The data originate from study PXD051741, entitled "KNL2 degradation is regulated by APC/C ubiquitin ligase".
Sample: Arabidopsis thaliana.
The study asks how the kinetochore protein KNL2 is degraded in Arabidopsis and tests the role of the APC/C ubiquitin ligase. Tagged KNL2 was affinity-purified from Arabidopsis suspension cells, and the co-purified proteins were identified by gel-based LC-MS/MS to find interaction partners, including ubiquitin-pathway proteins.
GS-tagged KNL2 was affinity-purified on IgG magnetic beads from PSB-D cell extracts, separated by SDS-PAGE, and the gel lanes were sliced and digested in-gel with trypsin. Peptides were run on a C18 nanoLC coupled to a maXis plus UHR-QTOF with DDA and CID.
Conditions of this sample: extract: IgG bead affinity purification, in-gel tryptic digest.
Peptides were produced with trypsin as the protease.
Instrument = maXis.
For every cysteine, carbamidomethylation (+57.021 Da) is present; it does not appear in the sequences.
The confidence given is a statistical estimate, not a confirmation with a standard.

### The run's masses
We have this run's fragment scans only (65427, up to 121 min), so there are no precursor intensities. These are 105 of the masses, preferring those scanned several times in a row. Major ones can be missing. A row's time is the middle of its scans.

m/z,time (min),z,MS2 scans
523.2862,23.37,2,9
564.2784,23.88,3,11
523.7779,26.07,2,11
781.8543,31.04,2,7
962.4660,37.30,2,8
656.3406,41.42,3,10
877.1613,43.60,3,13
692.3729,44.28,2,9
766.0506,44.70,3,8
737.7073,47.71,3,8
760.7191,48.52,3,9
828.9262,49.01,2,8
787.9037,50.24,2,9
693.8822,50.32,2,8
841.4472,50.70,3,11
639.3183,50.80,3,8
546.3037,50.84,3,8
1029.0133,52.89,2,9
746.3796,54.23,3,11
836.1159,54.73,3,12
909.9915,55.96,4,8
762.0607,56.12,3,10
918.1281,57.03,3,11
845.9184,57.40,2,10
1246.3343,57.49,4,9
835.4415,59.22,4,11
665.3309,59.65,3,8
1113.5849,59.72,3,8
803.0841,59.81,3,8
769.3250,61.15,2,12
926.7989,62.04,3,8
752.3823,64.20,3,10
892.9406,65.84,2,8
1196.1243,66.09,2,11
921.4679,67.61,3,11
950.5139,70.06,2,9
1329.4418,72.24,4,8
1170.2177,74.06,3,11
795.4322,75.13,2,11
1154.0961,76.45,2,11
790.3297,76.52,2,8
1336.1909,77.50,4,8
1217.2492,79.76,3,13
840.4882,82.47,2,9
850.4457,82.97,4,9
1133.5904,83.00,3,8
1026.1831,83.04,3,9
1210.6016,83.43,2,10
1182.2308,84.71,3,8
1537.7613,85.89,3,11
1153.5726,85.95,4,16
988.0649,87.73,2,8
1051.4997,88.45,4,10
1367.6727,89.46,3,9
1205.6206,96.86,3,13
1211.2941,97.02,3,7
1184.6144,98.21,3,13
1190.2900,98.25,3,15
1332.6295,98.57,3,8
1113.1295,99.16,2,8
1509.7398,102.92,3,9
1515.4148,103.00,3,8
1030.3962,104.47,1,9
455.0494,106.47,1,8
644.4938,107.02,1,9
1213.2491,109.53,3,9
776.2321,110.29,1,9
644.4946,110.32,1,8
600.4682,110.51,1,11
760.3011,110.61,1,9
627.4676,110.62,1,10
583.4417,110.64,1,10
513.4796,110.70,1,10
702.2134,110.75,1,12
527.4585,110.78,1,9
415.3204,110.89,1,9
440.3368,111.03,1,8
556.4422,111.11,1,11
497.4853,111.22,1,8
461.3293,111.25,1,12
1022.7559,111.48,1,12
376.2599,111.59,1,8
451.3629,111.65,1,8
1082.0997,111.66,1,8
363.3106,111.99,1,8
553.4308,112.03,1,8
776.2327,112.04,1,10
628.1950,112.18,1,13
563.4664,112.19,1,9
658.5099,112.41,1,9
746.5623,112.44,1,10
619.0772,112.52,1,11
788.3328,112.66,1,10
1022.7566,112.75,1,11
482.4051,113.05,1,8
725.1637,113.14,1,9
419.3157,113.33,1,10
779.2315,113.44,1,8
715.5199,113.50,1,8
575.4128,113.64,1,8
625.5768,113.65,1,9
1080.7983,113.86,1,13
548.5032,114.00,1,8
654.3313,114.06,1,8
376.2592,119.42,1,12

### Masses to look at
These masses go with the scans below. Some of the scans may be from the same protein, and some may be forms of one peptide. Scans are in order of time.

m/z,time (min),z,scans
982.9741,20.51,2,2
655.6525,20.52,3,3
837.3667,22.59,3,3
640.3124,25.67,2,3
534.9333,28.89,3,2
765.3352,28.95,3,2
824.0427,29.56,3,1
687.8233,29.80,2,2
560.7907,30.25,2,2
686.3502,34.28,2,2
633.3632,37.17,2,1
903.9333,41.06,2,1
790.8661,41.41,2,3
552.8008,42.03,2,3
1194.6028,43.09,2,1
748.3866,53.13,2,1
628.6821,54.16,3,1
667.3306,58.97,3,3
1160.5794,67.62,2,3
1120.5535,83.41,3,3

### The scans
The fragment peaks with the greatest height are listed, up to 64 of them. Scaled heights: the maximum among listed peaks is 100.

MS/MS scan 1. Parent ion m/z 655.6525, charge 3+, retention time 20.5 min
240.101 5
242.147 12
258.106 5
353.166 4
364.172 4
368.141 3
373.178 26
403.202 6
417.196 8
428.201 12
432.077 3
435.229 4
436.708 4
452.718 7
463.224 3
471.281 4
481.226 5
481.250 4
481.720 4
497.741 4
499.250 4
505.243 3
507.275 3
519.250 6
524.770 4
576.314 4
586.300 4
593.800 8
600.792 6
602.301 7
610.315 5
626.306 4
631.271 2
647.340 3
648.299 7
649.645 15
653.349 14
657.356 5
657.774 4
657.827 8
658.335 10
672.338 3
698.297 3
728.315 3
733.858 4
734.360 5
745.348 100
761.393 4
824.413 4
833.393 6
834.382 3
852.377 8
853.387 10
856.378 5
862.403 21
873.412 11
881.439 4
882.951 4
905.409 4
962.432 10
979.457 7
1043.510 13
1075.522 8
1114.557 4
Explained peaks:
y4 519.250
y5 +E 648.299
y6 +P 745.348
y6 2+ 373.178
y7 +Q 873.412
y9 +GL 1043.510
y10 +A 1114.557
y11 2+ +H 626.306
y13 2+ +QS 733.858
y15 2+ +EQ 862.403
b2 +QI 242.147
b4 +EQ 499.250
b9 979.457
y5-NH3 631.271
y6-NH3 728.315
y6-H2O 2+ 364.172
y7-NH3 856.378
y7-H2O 2+ 428.201
y15-H2O 2+ 853.387
b7-H2O 833.393
b7-NH3 834.382
b7-H2O 2+ 417.196
b8-NH3 905.409
b8-H2O 2+ 452.718
b9-NH3 962.432
b9-H2O 2+ 481.226
b9-NH3 2+ 481.720
b10-NH3 1075.522
precursor-H2O 3+ 649.645
y13 2+ isotope 734.360
Leading candidate: QIEQQSHAGLQPETQDR - almost certain

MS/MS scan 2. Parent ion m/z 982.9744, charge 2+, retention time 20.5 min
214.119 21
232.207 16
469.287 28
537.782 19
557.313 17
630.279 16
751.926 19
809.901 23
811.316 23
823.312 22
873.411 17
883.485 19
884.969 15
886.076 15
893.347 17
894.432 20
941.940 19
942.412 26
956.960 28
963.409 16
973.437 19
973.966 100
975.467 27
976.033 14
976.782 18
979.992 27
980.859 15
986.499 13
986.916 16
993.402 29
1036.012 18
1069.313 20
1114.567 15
Explained peaks:
y7 873.411
y8 +L 986.499
y10 +AG 1114.567
y5-H2O 630.279
precursor-H2O 2+ 973.966
Leading candidate: QIEQQSHAGLQPETQDR - about even

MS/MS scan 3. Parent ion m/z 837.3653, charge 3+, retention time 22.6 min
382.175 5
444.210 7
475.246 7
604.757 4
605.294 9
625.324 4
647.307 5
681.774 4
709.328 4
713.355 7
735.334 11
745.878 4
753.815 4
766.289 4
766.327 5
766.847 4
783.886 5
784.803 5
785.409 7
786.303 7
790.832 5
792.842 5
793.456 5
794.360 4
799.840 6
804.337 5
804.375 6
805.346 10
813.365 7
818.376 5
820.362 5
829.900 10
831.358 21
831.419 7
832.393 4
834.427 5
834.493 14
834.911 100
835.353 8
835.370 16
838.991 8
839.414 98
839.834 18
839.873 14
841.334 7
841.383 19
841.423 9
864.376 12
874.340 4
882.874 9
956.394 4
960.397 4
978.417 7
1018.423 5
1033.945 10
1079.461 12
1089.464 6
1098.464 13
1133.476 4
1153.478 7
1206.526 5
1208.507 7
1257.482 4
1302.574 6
Explained peaks:
y4 475.246
y6 +ME 735.334
y7 +E 864.376
y8 +N 978.417
y9 +T 1079.461
y10 +E 1208.507
y10 2+ 604.757
y16 2+ 882.874
y19 2+ +SSK 1033.945
y20 2+ +E 1098.464
y22 3+ +SQ 804.337
b4 444.210
b13 1302.574
b15 2+ +ET 766.847
b19 2+ 1018.423
y8-H2O 960.397
y16-NH3 2+ 874.340
y20-H2O 2+ 1089.464
y21-H2O 2+ 1153.478
precursor-H2O 3+ 831.358
Leading candidate: VSQESSKPGDASEETNEMEAEQK - highly likely

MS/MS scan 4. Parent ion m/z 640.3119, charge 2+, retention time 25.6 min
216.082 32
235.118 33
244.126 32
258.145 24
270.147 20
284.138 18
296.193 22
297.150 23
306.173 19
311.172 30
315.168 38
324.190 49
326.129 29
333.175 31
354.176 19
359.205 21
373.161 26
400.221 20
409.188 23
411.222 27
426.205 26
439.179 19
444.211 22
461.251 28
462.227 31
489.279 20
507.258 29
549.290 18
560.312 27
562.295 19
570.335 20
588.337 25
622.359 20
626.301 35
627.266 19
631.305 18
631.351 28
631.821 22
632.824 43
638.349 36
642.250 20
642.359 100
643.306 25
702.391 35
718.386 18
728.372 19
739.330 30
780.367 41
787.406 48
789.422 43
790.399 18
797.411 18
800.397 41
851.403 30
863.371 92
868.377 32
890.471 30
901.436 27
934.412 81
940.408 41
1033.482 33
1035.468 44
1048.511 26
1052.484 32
Explained peaks:
y3 +EGK 333.175
y4 +E 462.227
y6 +NY 739.330
y7 +E 868.377
y9 +LA 1052.484
y3-H2O 315.168
y4-H2O 444.211
y9-NH3 1035.468
b3-NH3 324.190
b7-H2O 800.397
precursor-H2O 2+ 631.305
Leading candidate: QVLAENYEEGK - almost certain

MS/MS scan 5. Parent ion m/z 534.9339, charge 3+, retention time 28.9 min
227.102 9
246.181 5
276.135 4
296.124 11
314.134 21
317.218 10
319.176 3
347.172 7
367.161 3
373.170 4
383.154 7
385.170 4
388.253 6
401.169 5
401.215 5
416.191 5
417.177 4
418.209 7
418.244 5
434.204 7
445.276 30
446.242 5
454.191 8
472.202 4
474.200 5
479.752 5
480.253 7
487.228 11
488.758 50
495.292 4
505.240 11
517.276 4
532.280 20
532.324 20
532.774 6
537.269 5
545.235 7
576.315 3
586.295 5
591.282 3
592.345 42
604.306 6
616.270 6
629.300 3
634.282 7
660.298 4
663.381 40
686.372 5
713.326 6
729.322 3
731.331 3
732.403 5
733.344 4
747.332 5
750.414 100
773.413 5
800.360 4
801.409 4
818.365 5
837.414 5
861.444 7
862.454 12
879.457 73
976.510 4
Explained peaks:
y2 +VK 246.181
y6 686.372
y7 +D 801.409
Leading candidate: DTLQSEKDPEDVVK - about even

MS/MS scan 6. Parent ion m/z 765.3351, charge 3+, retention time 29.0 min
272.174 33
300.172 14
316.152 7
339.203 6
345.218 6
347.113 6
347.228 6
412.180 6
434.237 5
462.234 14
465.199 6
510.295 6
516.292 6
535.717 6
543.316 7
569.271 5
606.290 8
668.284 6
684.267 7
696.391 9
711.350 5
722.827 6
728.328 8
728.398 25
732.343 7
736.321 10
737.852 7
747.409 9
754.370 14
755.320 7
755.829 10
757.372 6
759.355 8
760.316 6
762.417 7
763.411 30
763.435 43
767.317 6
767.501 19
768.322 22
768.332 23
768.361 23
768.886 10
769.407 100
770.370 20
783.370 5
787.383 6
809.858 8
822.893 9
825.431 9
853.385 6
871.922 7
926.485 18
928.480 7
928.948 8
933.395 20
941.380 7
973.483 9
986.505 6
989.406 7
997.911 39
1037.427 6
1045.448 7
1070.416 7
Explained peaks:
y3 +TPK 345.218
y7 783.370
y14 2+ 722.827
y16 2+ +SS 809.858
y17 2+ +S 853.385
y18 2+ +C 933.395
y19 2+ +E 997.911
b2 +WI 300.172
y19-NH3 2+ 989.406
y20-H2O 2+ 1045.448
a2 272.174
Leading candidate: WIECSSSGETISSSHEGDTPK - highly likely

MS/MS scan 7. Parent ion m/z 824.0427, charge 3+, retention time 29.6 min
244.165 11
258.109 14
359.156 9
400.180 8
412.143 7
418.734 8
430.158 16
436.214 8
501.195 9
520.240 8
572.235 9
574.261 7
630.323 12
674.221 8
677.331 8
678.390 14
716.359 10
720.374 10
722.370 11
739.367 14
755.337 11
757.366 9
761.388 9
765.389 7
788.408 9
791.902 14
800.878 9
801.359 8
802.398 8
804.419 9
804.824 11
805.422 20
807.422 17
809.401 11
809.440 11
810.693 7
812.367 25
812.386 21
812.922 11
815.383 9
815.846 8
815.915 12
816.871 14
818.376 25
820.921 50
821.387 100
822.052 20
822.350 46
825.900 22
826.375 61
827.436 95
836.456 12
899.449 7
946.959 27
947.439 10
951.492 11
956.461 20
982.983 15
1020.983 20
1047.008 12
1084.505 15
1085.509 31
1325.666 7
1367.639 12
Explained peaks:
y2 +PK 244.165
y6 678.390
y8 +GT 836.456
y8 2+ 418.734
y15 2+ 720.374
y20 2+ 956.461
y21 2+ +E 1020.983
y22 2+ +E 1085.509
b4 430.158
b6 +ED 674.221
b4-H2O 412.143
precursor-NH3 3+ 818.376
Leading candidate: DGQEEDNTAASGGIM(+15.99)AAGTPVTHPK - highly likely

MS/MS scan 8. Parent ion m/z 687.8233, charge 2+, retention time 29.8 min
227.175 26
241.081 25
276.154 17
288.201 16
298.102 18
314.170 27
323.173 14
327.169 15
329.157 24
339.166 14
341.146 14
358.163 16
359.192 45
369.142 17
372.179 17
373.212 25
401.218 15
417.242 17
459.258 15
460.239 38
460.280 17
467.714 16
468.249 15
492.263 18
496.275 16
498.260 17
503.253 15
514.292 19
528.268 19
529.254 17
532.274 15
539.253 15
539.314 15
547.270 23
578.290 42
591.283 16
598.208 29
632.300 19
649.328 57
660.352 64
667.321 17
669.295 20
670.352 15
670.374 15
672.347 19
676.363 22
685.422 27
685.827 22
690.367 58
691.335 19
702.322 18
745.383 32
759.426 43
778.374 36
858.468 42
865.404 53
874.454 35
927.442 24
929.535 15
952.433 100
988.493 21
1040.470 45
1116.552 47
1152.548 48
Explained peaks:
y3 +PDK 359.192
y4 +T 460.239
y5 +S 547.270
y6 +L 660.352
y7 +V 759.426
y8 +D 874.454
y9 +N 988.493
y11 +GA 1116.552
y5-H2O 529.254
b2-H2O 241.081
b3-H2O 298.102
b4-H2O 369.142
b6-H2O 598.208
Leading candidate: EEGANDVLSTPDK - almost certain

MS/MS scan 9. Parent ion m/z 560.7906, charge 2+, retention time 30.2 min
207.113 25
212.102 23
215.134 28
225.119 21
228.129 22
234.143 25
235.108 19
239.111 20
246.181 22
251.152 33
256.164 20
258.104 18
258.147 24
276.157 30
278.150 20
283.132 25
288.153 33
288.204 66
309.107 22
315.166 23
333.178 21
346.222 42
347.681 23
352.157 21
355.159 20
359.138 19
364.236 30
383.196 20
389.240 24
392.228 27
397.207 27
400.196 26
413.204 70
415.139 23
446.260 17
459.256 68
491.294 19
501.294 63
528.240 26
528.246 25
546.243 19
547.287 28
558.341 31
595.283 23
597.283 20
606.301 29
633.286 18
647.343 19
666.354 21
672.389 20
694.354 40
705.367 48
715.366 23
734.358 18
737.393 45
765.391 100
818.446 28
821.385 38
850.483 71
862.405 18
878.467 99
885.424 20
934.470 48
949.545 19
Explained peaks:
y2 +EK 276.157
y3 +I 389.240
y6 +EDT 734.358
y7 +S 821.385
y8 +L 934.470
y2-H2O 258.147
Leading candidate: SVLSEDTIEK - highly likely

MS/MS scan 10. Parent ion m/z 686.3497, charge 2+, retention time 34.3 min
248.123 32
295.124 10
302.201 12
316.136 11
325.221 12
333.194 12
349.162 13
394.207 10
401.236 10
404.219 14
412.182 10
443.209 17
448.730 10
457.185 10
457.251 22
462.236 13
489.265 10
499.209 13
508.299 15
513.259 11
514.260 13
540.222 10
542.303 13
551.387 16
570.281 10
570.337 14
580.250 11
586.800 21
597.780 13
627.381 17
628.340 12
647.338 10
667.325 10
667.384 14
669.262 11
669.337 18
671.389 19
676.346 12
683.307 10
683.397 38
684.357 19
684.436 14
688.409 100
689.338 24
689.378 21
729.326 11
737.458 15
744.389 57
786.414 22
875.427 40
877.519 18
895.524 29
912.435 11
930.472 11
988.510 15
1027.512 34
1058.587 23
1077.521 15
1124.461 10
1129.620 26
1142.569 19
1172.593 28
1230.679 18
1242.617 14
Explained peaks:
y5 489.265
y7 +SA 647.338
y8 +P 744.389
y9 +M 875.427
y10 +I 988.510
y12 +PS 1172.593
y12 2+ 586.800
Leading candidate: QAPSIMPSAADGVK - highly likely

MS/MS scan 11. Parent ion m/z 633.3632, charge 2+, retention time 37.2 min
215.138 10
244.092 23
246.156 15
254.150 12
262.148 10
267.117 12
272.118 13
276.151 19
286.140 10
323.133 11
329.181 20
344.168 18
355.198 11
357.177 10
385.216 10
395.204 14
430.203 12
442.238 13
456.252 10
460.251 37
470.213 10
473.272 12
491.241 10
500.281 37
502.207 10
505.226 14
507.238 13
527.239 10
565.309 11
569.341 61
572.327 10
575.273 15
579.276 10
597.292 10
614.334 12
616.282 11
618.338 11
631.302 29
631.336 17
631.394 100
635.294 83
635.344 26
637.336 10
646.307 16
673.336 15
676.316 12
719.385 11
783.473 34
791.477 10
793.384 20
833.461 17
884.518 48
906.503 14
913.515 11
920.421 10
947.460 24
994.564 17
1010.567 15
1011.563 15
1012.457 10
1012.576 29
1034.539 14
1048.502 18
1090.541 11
Explained peaks:
y2 +SR 262.148
y5 +PPL 569.341
y7 +TL 783.473
y8 +T 884.518
y9 +Q 1012.576
b3 +GPV 254.150
y9-H2O 994.564
Leading candidate: GPVQTTLPPLSR - highly likely
Another precursor seems to contribute: LGMGTNM(+15.99)YPSSALLGTHK, 3+, precursor 631.98. Ions: y3 385.216, y4 442.238, y9 913.515, y10 1010.567

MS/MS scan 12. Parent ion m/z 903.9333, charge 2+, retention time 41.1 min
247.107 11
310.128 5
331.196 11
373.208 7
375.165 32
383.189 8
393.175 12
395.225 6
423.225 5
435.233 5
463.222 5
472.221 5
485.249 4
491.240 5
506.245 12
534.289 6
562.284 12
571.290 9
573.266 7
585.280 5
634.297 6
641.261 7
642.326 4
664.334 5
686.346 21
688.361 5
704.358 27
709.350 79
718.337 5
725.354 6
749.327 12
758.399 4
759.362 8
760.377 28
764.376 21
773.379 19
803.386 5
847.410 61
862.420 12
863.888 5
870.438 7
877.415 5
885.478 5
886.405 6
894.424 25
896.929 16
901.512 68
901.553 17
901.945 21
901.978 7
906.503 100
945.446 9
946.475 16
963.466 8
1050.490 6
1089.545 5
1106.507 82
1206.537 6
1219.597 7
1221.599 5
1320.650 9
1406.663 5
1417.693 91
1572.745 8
Explained peaks:
y4 506.245
y5 +Q 634.297
y6 +D 749.327
y7 +L 862.420
y9 +NL 1089.545
y12 +TTD 1406.663
b7 718.337
b9 +NL 945.446
y13-H2O 2+ 759.362
b4-H2O 383.189
b6-H2O 585.280
Leading candidate: IGTETTDNLLDQTEEK - highly likely

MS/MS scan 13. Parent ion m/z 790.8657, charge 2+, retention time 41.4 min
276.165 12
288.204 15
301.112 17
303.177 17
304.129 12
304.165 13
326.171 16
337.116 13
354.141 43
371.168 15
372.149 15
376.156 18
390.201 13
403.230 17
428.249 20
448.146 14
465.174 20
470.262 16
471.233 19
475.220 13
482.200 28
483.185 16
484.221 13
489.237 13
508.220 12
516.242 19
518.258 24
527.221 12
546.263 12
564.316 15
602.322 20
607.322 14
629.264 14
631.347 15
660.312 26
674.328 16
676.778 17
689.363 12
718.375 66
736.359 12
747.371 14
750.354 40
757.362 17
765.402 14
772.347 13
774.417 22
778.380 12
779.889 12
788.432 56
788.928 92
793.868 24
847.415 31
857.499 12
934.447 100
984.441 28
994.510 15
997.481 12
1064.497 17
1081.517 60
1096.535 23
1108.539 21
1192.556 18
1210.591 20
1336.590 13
Explained peaks:
y2 +LR 288.204
y3 +D 403.230
y4 +D 518.258
y5 +I 631.347
y6 +S 718.375
y7 +E 847.415
y8 +S 934.447
y9 +F 1081.517
b3 +ENQ 372.149
y9-NH3 1064.497
y10-NH3 1192.556
y11-H2O 2+ 660.312
b3-H2O 354.141
b4-H2O 482.200
b4-NH3 483.185
b5-H2O 629.264
internal NQQ 371.168
Leading candidate: ENQQFSESIDDLR - almost certain

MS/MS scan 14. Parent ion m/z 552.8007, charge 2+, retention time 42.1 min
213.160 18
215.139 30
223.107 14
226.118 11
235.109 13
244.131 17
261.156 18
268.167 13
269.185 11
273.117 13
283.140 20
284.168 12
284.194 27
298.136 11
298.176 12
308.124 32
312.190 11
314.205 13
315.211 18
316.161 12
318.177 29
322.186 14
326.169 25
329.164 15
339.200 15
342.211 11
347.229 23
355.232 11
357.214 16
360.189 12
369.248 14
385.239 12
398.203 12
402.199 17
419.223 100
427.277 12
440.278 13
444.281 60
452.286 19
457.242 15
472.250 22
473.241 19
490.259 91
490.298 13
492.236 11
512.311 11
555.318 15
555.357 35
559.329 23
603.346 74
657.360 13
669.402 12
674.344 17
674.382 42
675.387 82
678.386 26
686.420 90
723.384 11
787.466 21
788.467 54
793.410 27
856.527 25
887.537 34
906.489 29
Explained peaks:
y3 +TVK 347.229
y4 +P 444.281
y6 +SF 678.386
y7 +D 793.410
y8 +L 906.489
b3 +TPL 312.190
a3 284.194
Leading candidate: TPLDSFPTVK - highly likely

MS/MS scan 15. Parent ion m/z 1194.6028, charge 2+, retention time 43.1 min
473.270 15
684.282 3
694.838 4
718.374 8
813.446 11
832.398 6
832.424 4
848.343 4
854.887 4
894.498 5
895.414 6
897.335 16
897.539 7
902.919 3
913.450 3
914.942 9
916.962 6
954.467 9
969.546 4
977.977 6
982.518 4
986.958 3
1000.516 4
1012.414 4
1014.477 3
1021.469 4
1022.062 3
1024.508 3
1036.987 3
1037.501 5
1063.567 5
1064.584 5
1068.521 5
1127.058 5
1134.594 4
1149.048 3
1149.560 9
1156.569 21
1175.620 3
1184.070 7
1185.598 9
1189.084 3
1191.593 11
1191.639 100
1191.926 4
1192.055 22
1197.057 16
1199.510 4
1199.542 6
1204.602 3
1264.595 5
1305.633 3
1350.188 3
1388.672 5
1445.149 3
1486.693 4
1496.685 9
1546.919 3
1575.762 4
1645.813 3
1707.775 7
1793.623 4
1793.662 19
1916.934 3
Explained peaks:
y5 473.270
y9 813.446
y11 +GV 969.546
y22 2+ 1024.508
b6 718.374
b8 +GG 832.424
b16 1575.762
y10-H2O 894.498
b10-H2O 1000.516
precursor-H2O 2+ 1185.598
Leading candidate: IVQTEFGGSVNTADGVSGPVPATGK - highly likely

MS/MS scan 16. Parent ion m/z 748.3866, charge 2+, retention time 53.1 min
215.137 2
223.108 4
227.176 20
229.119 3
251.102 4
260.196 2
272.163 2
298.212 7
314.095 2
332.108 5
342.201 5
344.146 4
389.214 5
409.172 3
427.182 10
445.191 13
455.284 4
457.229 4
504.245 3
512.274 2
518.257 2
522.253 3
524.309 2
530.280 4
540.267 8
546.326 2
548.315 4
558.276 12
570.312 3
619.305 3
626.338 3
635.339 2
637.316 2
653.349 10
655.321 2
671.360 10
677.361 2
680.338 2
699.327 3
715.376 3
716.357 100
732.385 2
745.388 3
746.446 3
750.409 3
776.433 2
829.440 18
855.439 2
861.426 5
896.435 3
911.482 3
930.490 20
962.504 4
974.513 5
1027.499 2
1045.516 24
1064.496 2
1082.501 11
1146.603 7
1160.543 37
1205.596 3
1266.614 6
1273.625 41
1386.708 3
Explained peaks:
y2 +LK 260.196
y5 +ATN 546.326
y7 +DA 732.385
y8 +E 861.426
y9 +I 974.513
y11 +TA 1146.603
b2 +SY 251.102
b5 +VTA 522.253
b6 +I 635.339
b5-H2O 504.245
a2 223.108
Leading candidate: SYVTAIEDAATNLK - highly likely

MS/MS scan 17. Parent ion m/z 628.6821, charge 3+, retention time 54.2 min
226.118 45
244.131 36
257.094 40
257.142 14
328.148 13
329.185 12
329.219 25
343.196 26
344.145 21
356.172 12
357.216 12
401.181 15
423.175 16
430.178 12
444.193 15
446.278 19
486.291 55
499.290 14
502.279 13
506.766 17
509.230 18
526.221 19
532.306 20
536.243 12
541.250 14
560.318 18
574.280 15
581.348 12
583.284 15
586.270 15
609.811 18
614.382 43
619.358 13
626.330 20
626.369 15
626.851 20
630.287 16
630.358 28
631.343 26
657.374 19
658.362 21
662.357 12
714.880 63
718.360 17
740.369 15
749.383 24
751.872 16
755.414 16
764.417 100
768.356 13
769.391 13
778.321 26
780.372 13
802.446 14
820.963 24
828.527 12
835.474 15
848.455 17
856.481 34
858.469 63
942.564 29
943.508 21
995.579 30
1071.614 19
Explained peaks:
y4 486.291
y5 +K 614.382
y7 +TI 828.527
y8 +N 942.564
y9 +E 1071.614
y11 2+ +EL 657.374
y12 2+ +D 714.880
y13 2+ +V 764.417
y14 2+ +I 820.963
y15 2+ +A 856.481
b3 +ATA 244.131
b4 +I 357.216
y13-H2O 2+ 755.414
b3-H2O 226.118
a4 329.219
internal NTI 329.185
internal VDE 344.145
Leading candidate: ATAIVDELENTIKPIEK - almost certain

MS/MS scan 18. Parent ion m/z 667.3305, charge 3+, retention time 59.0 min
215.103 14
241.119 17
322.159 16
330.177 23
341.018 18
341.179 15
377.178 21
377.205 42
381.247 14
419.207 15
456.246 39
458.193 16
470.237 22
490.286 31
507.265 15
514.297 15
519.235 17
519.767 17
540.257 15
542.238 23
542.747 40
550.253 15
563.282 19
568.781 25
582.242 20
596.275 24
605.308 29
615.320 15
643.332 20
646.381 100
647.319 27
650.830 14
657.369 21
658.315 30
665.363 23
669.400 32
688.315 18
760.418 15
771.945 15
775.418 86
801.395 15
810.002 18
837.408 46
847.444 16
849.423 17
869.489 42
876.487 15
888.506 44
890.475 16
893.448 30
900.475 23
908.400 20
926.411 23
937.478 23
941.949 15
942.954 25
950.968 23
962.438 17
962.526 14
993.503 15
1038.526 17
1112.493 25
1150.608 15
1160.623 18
Explained peaks:
y3 +TEK 377.205
y4 +I 490.286
y6 +GV 646.381
y7 +E 775.418
y8 +L 888.506
y15 2+ 893.448
y16 2+ +D 950.968
b2 +VD 215.103
b8 926.411
b9 +W 1112.493
y16-H2O 2+ 941.949
b8-H2O 908.400
Leading candidate: VDSWVHDSWLEGVITEK - almost certain

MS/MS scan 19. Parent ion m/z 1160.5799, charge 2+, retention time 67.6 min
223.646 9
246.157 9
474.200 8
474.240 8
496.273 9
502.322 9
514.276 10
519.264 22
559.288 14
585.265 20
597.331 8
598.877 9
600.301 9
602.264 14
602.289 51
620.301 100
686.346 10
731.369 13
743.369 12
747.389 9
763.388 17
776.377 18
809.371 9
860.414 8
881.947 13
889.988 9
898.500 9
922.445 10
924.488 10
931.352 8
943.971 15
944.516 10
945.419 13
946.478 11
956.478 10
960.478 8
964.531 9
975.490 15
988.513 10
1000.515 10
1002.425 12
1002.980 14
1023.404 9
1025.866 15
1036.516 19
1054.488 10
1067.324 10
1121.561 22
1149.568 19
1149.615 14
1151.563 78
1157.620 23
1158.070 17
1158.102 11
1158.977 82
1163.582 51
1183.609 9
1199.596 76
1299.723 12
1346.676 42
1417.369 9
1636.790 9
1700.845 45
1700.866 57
Explained peaks:
y4 502.322
y11 1199.596
y11 2+ 600.301
y12 +F 1346.676
y16 1700.866
y20 2+ 1036.516
b5 519.264
b6 +T 620.301
b11 1121.561
b6-H2O 602.289
b10-H2O 956.478
precursor-H2O 2+ 1151.563
Leading candidate: FTAQATPSGLFPDPMAADELLK - highly likely

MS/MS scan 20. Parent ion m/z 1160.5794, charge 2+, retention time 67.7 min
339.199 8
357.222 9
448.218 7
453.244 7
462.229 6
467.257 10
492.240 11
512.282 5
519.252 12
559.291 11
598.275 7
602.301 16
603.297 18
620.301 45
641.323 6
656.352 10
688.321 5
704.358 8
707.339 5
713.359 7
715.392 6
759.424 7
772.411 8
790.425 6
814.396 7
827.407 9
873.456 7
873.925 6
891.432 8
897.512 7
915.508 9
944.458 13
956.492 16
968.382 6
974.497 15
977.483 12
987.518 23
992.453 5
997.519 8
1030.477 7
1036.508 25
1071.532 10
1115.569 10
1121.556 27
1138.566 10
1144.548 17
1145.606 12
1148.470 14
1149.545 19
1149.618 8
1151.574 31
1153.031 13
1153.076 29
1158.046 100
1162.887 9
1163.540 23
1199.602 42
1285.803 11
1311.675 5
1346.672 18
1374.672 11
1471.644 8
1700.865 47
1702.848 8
The same precursor as scan 19 and at about the same time. The peaks in common include that scan's b5, b6, b11, y11, y12, y16 and y20 2+.
Explained peaks:
y7 759.424
y9 +PM 987.518
y11 +PD 1199.602
y12 +F 1346.672
y16 1700.865
y20 2+ 1036.508
b4 448.218
b5 +A 519.252
b6 +T 620.301
b10 974.497
b11 +F 1121.556
b6-H2O 602.301
b10-H2O 956.492
precursor-H2O 2+ 1151.574
Leading candidate: FTAQATPSGLFPDPMAADELLK - highly likely

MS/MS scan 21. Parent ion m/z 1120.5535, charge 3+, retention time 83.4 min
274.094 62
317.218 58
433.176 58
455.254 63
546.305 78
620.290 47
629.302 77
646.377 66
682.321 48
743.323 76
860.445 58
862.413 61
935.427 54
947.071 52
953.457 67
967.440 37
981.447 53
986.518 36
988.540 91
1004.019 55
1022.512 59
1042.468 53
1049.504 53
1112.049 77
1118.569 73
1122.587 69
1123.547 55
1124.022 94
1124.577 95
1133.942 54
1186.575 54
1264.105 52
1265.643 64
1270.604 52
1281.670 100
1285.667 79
Explained peaks:
y3 +AVK 317.218
y6 +VTE 646.377
y9 +ENV 988.540
b8 743.323
b12-NH3 1123.547
Leading candidate: DAVDADGVGQVLQQQSEELIFEENVVTEAVK - about even

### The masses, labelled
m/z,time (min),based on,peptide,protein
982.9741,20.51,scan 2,QIEQQSHAGLQPETQDR (uncertain),"SWO1, if the peptide is right"
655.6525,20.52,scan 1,QIEQQSHAGLQPETQDR,SWO1
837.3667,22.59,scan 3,VSQESSKPGDASEETNEMEAEQK,SWI3D
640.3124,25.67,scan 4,QVLAENYEEGK,SMC6B
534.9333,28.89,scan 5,DTLQSEKDPEDVVK (uncertain),"SWI3D, if the peptide is right"
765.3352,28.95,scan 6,WIECSSSGETISSSHEGDTPK,SWO1
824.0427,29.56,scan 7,DGQEEDNTAASGGIM(+15.99)AAGTPVTHPK,SWO1
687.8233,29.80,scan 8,EEGANDVLSTPDK,SWI3D
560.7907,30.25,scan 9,SVLSEDTIEK,SWO1
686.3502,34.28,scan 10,QAPSIMPSAADGVK,SWI3D
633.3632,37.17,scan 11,GPVQTTLPPLSR,SMC6B
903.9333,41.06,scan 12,IGTETTDNLLDQTEEK,SWO1
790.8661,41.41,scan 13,ENQQFSESIDDLR,SMC6B
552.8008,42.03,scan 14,TPLDSFPTVK,SWO1
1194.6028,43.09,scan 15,IVQTEFGGSVNTADGVSGPVPATGK,SWO1
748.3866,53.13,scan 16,SYVTAIEDAATNLK,SWO1
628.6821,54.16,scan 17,ATAIVDELENTIKPIEK,SMC6B
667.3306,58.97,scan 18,VDSWVHDSWLEGVITEK,SWO1
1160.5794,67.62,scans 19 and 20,FTAQATPSGLFPDPMAADELLK,SWI3D
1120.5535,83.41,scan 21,DAVDADGVGQVLQQQSEELIFEENVVTEAVK (uncertain),"SWO1, if the peptide is right"

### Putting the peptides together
- Scans 1, 6, 7, 9, 12, 14, 15, 16 and 18: 9 peptides of Protein SWOLLEN 1 (SWO1, F4JP43). These scans cover residues 225-240, 697-721, 742-765, 1273-1282, 1310-1326, 1505-1529, 1670-1686 and 1723-1743 of its 2037 residues. Scans 2 and 21 may belong here too.
- Scans 3, 8, 10, 19 and 20: 4 peptides of SWI/SNF complex subunit SWI3D (SWI3D, Q8VY05). These scans cover residues 82-95, 279-300, 474-496 and 774-786 of its 985 residues. Scan 5 may belong here too.
- Scans 4, 11, 13 and 17: 4 peptides of Structural maintenance of chromosomes protein 6B (SMC6B, Q9FII7). These scans cover residues 205-221, 580-590, 616-627 and 865-877 of its 1057 residues.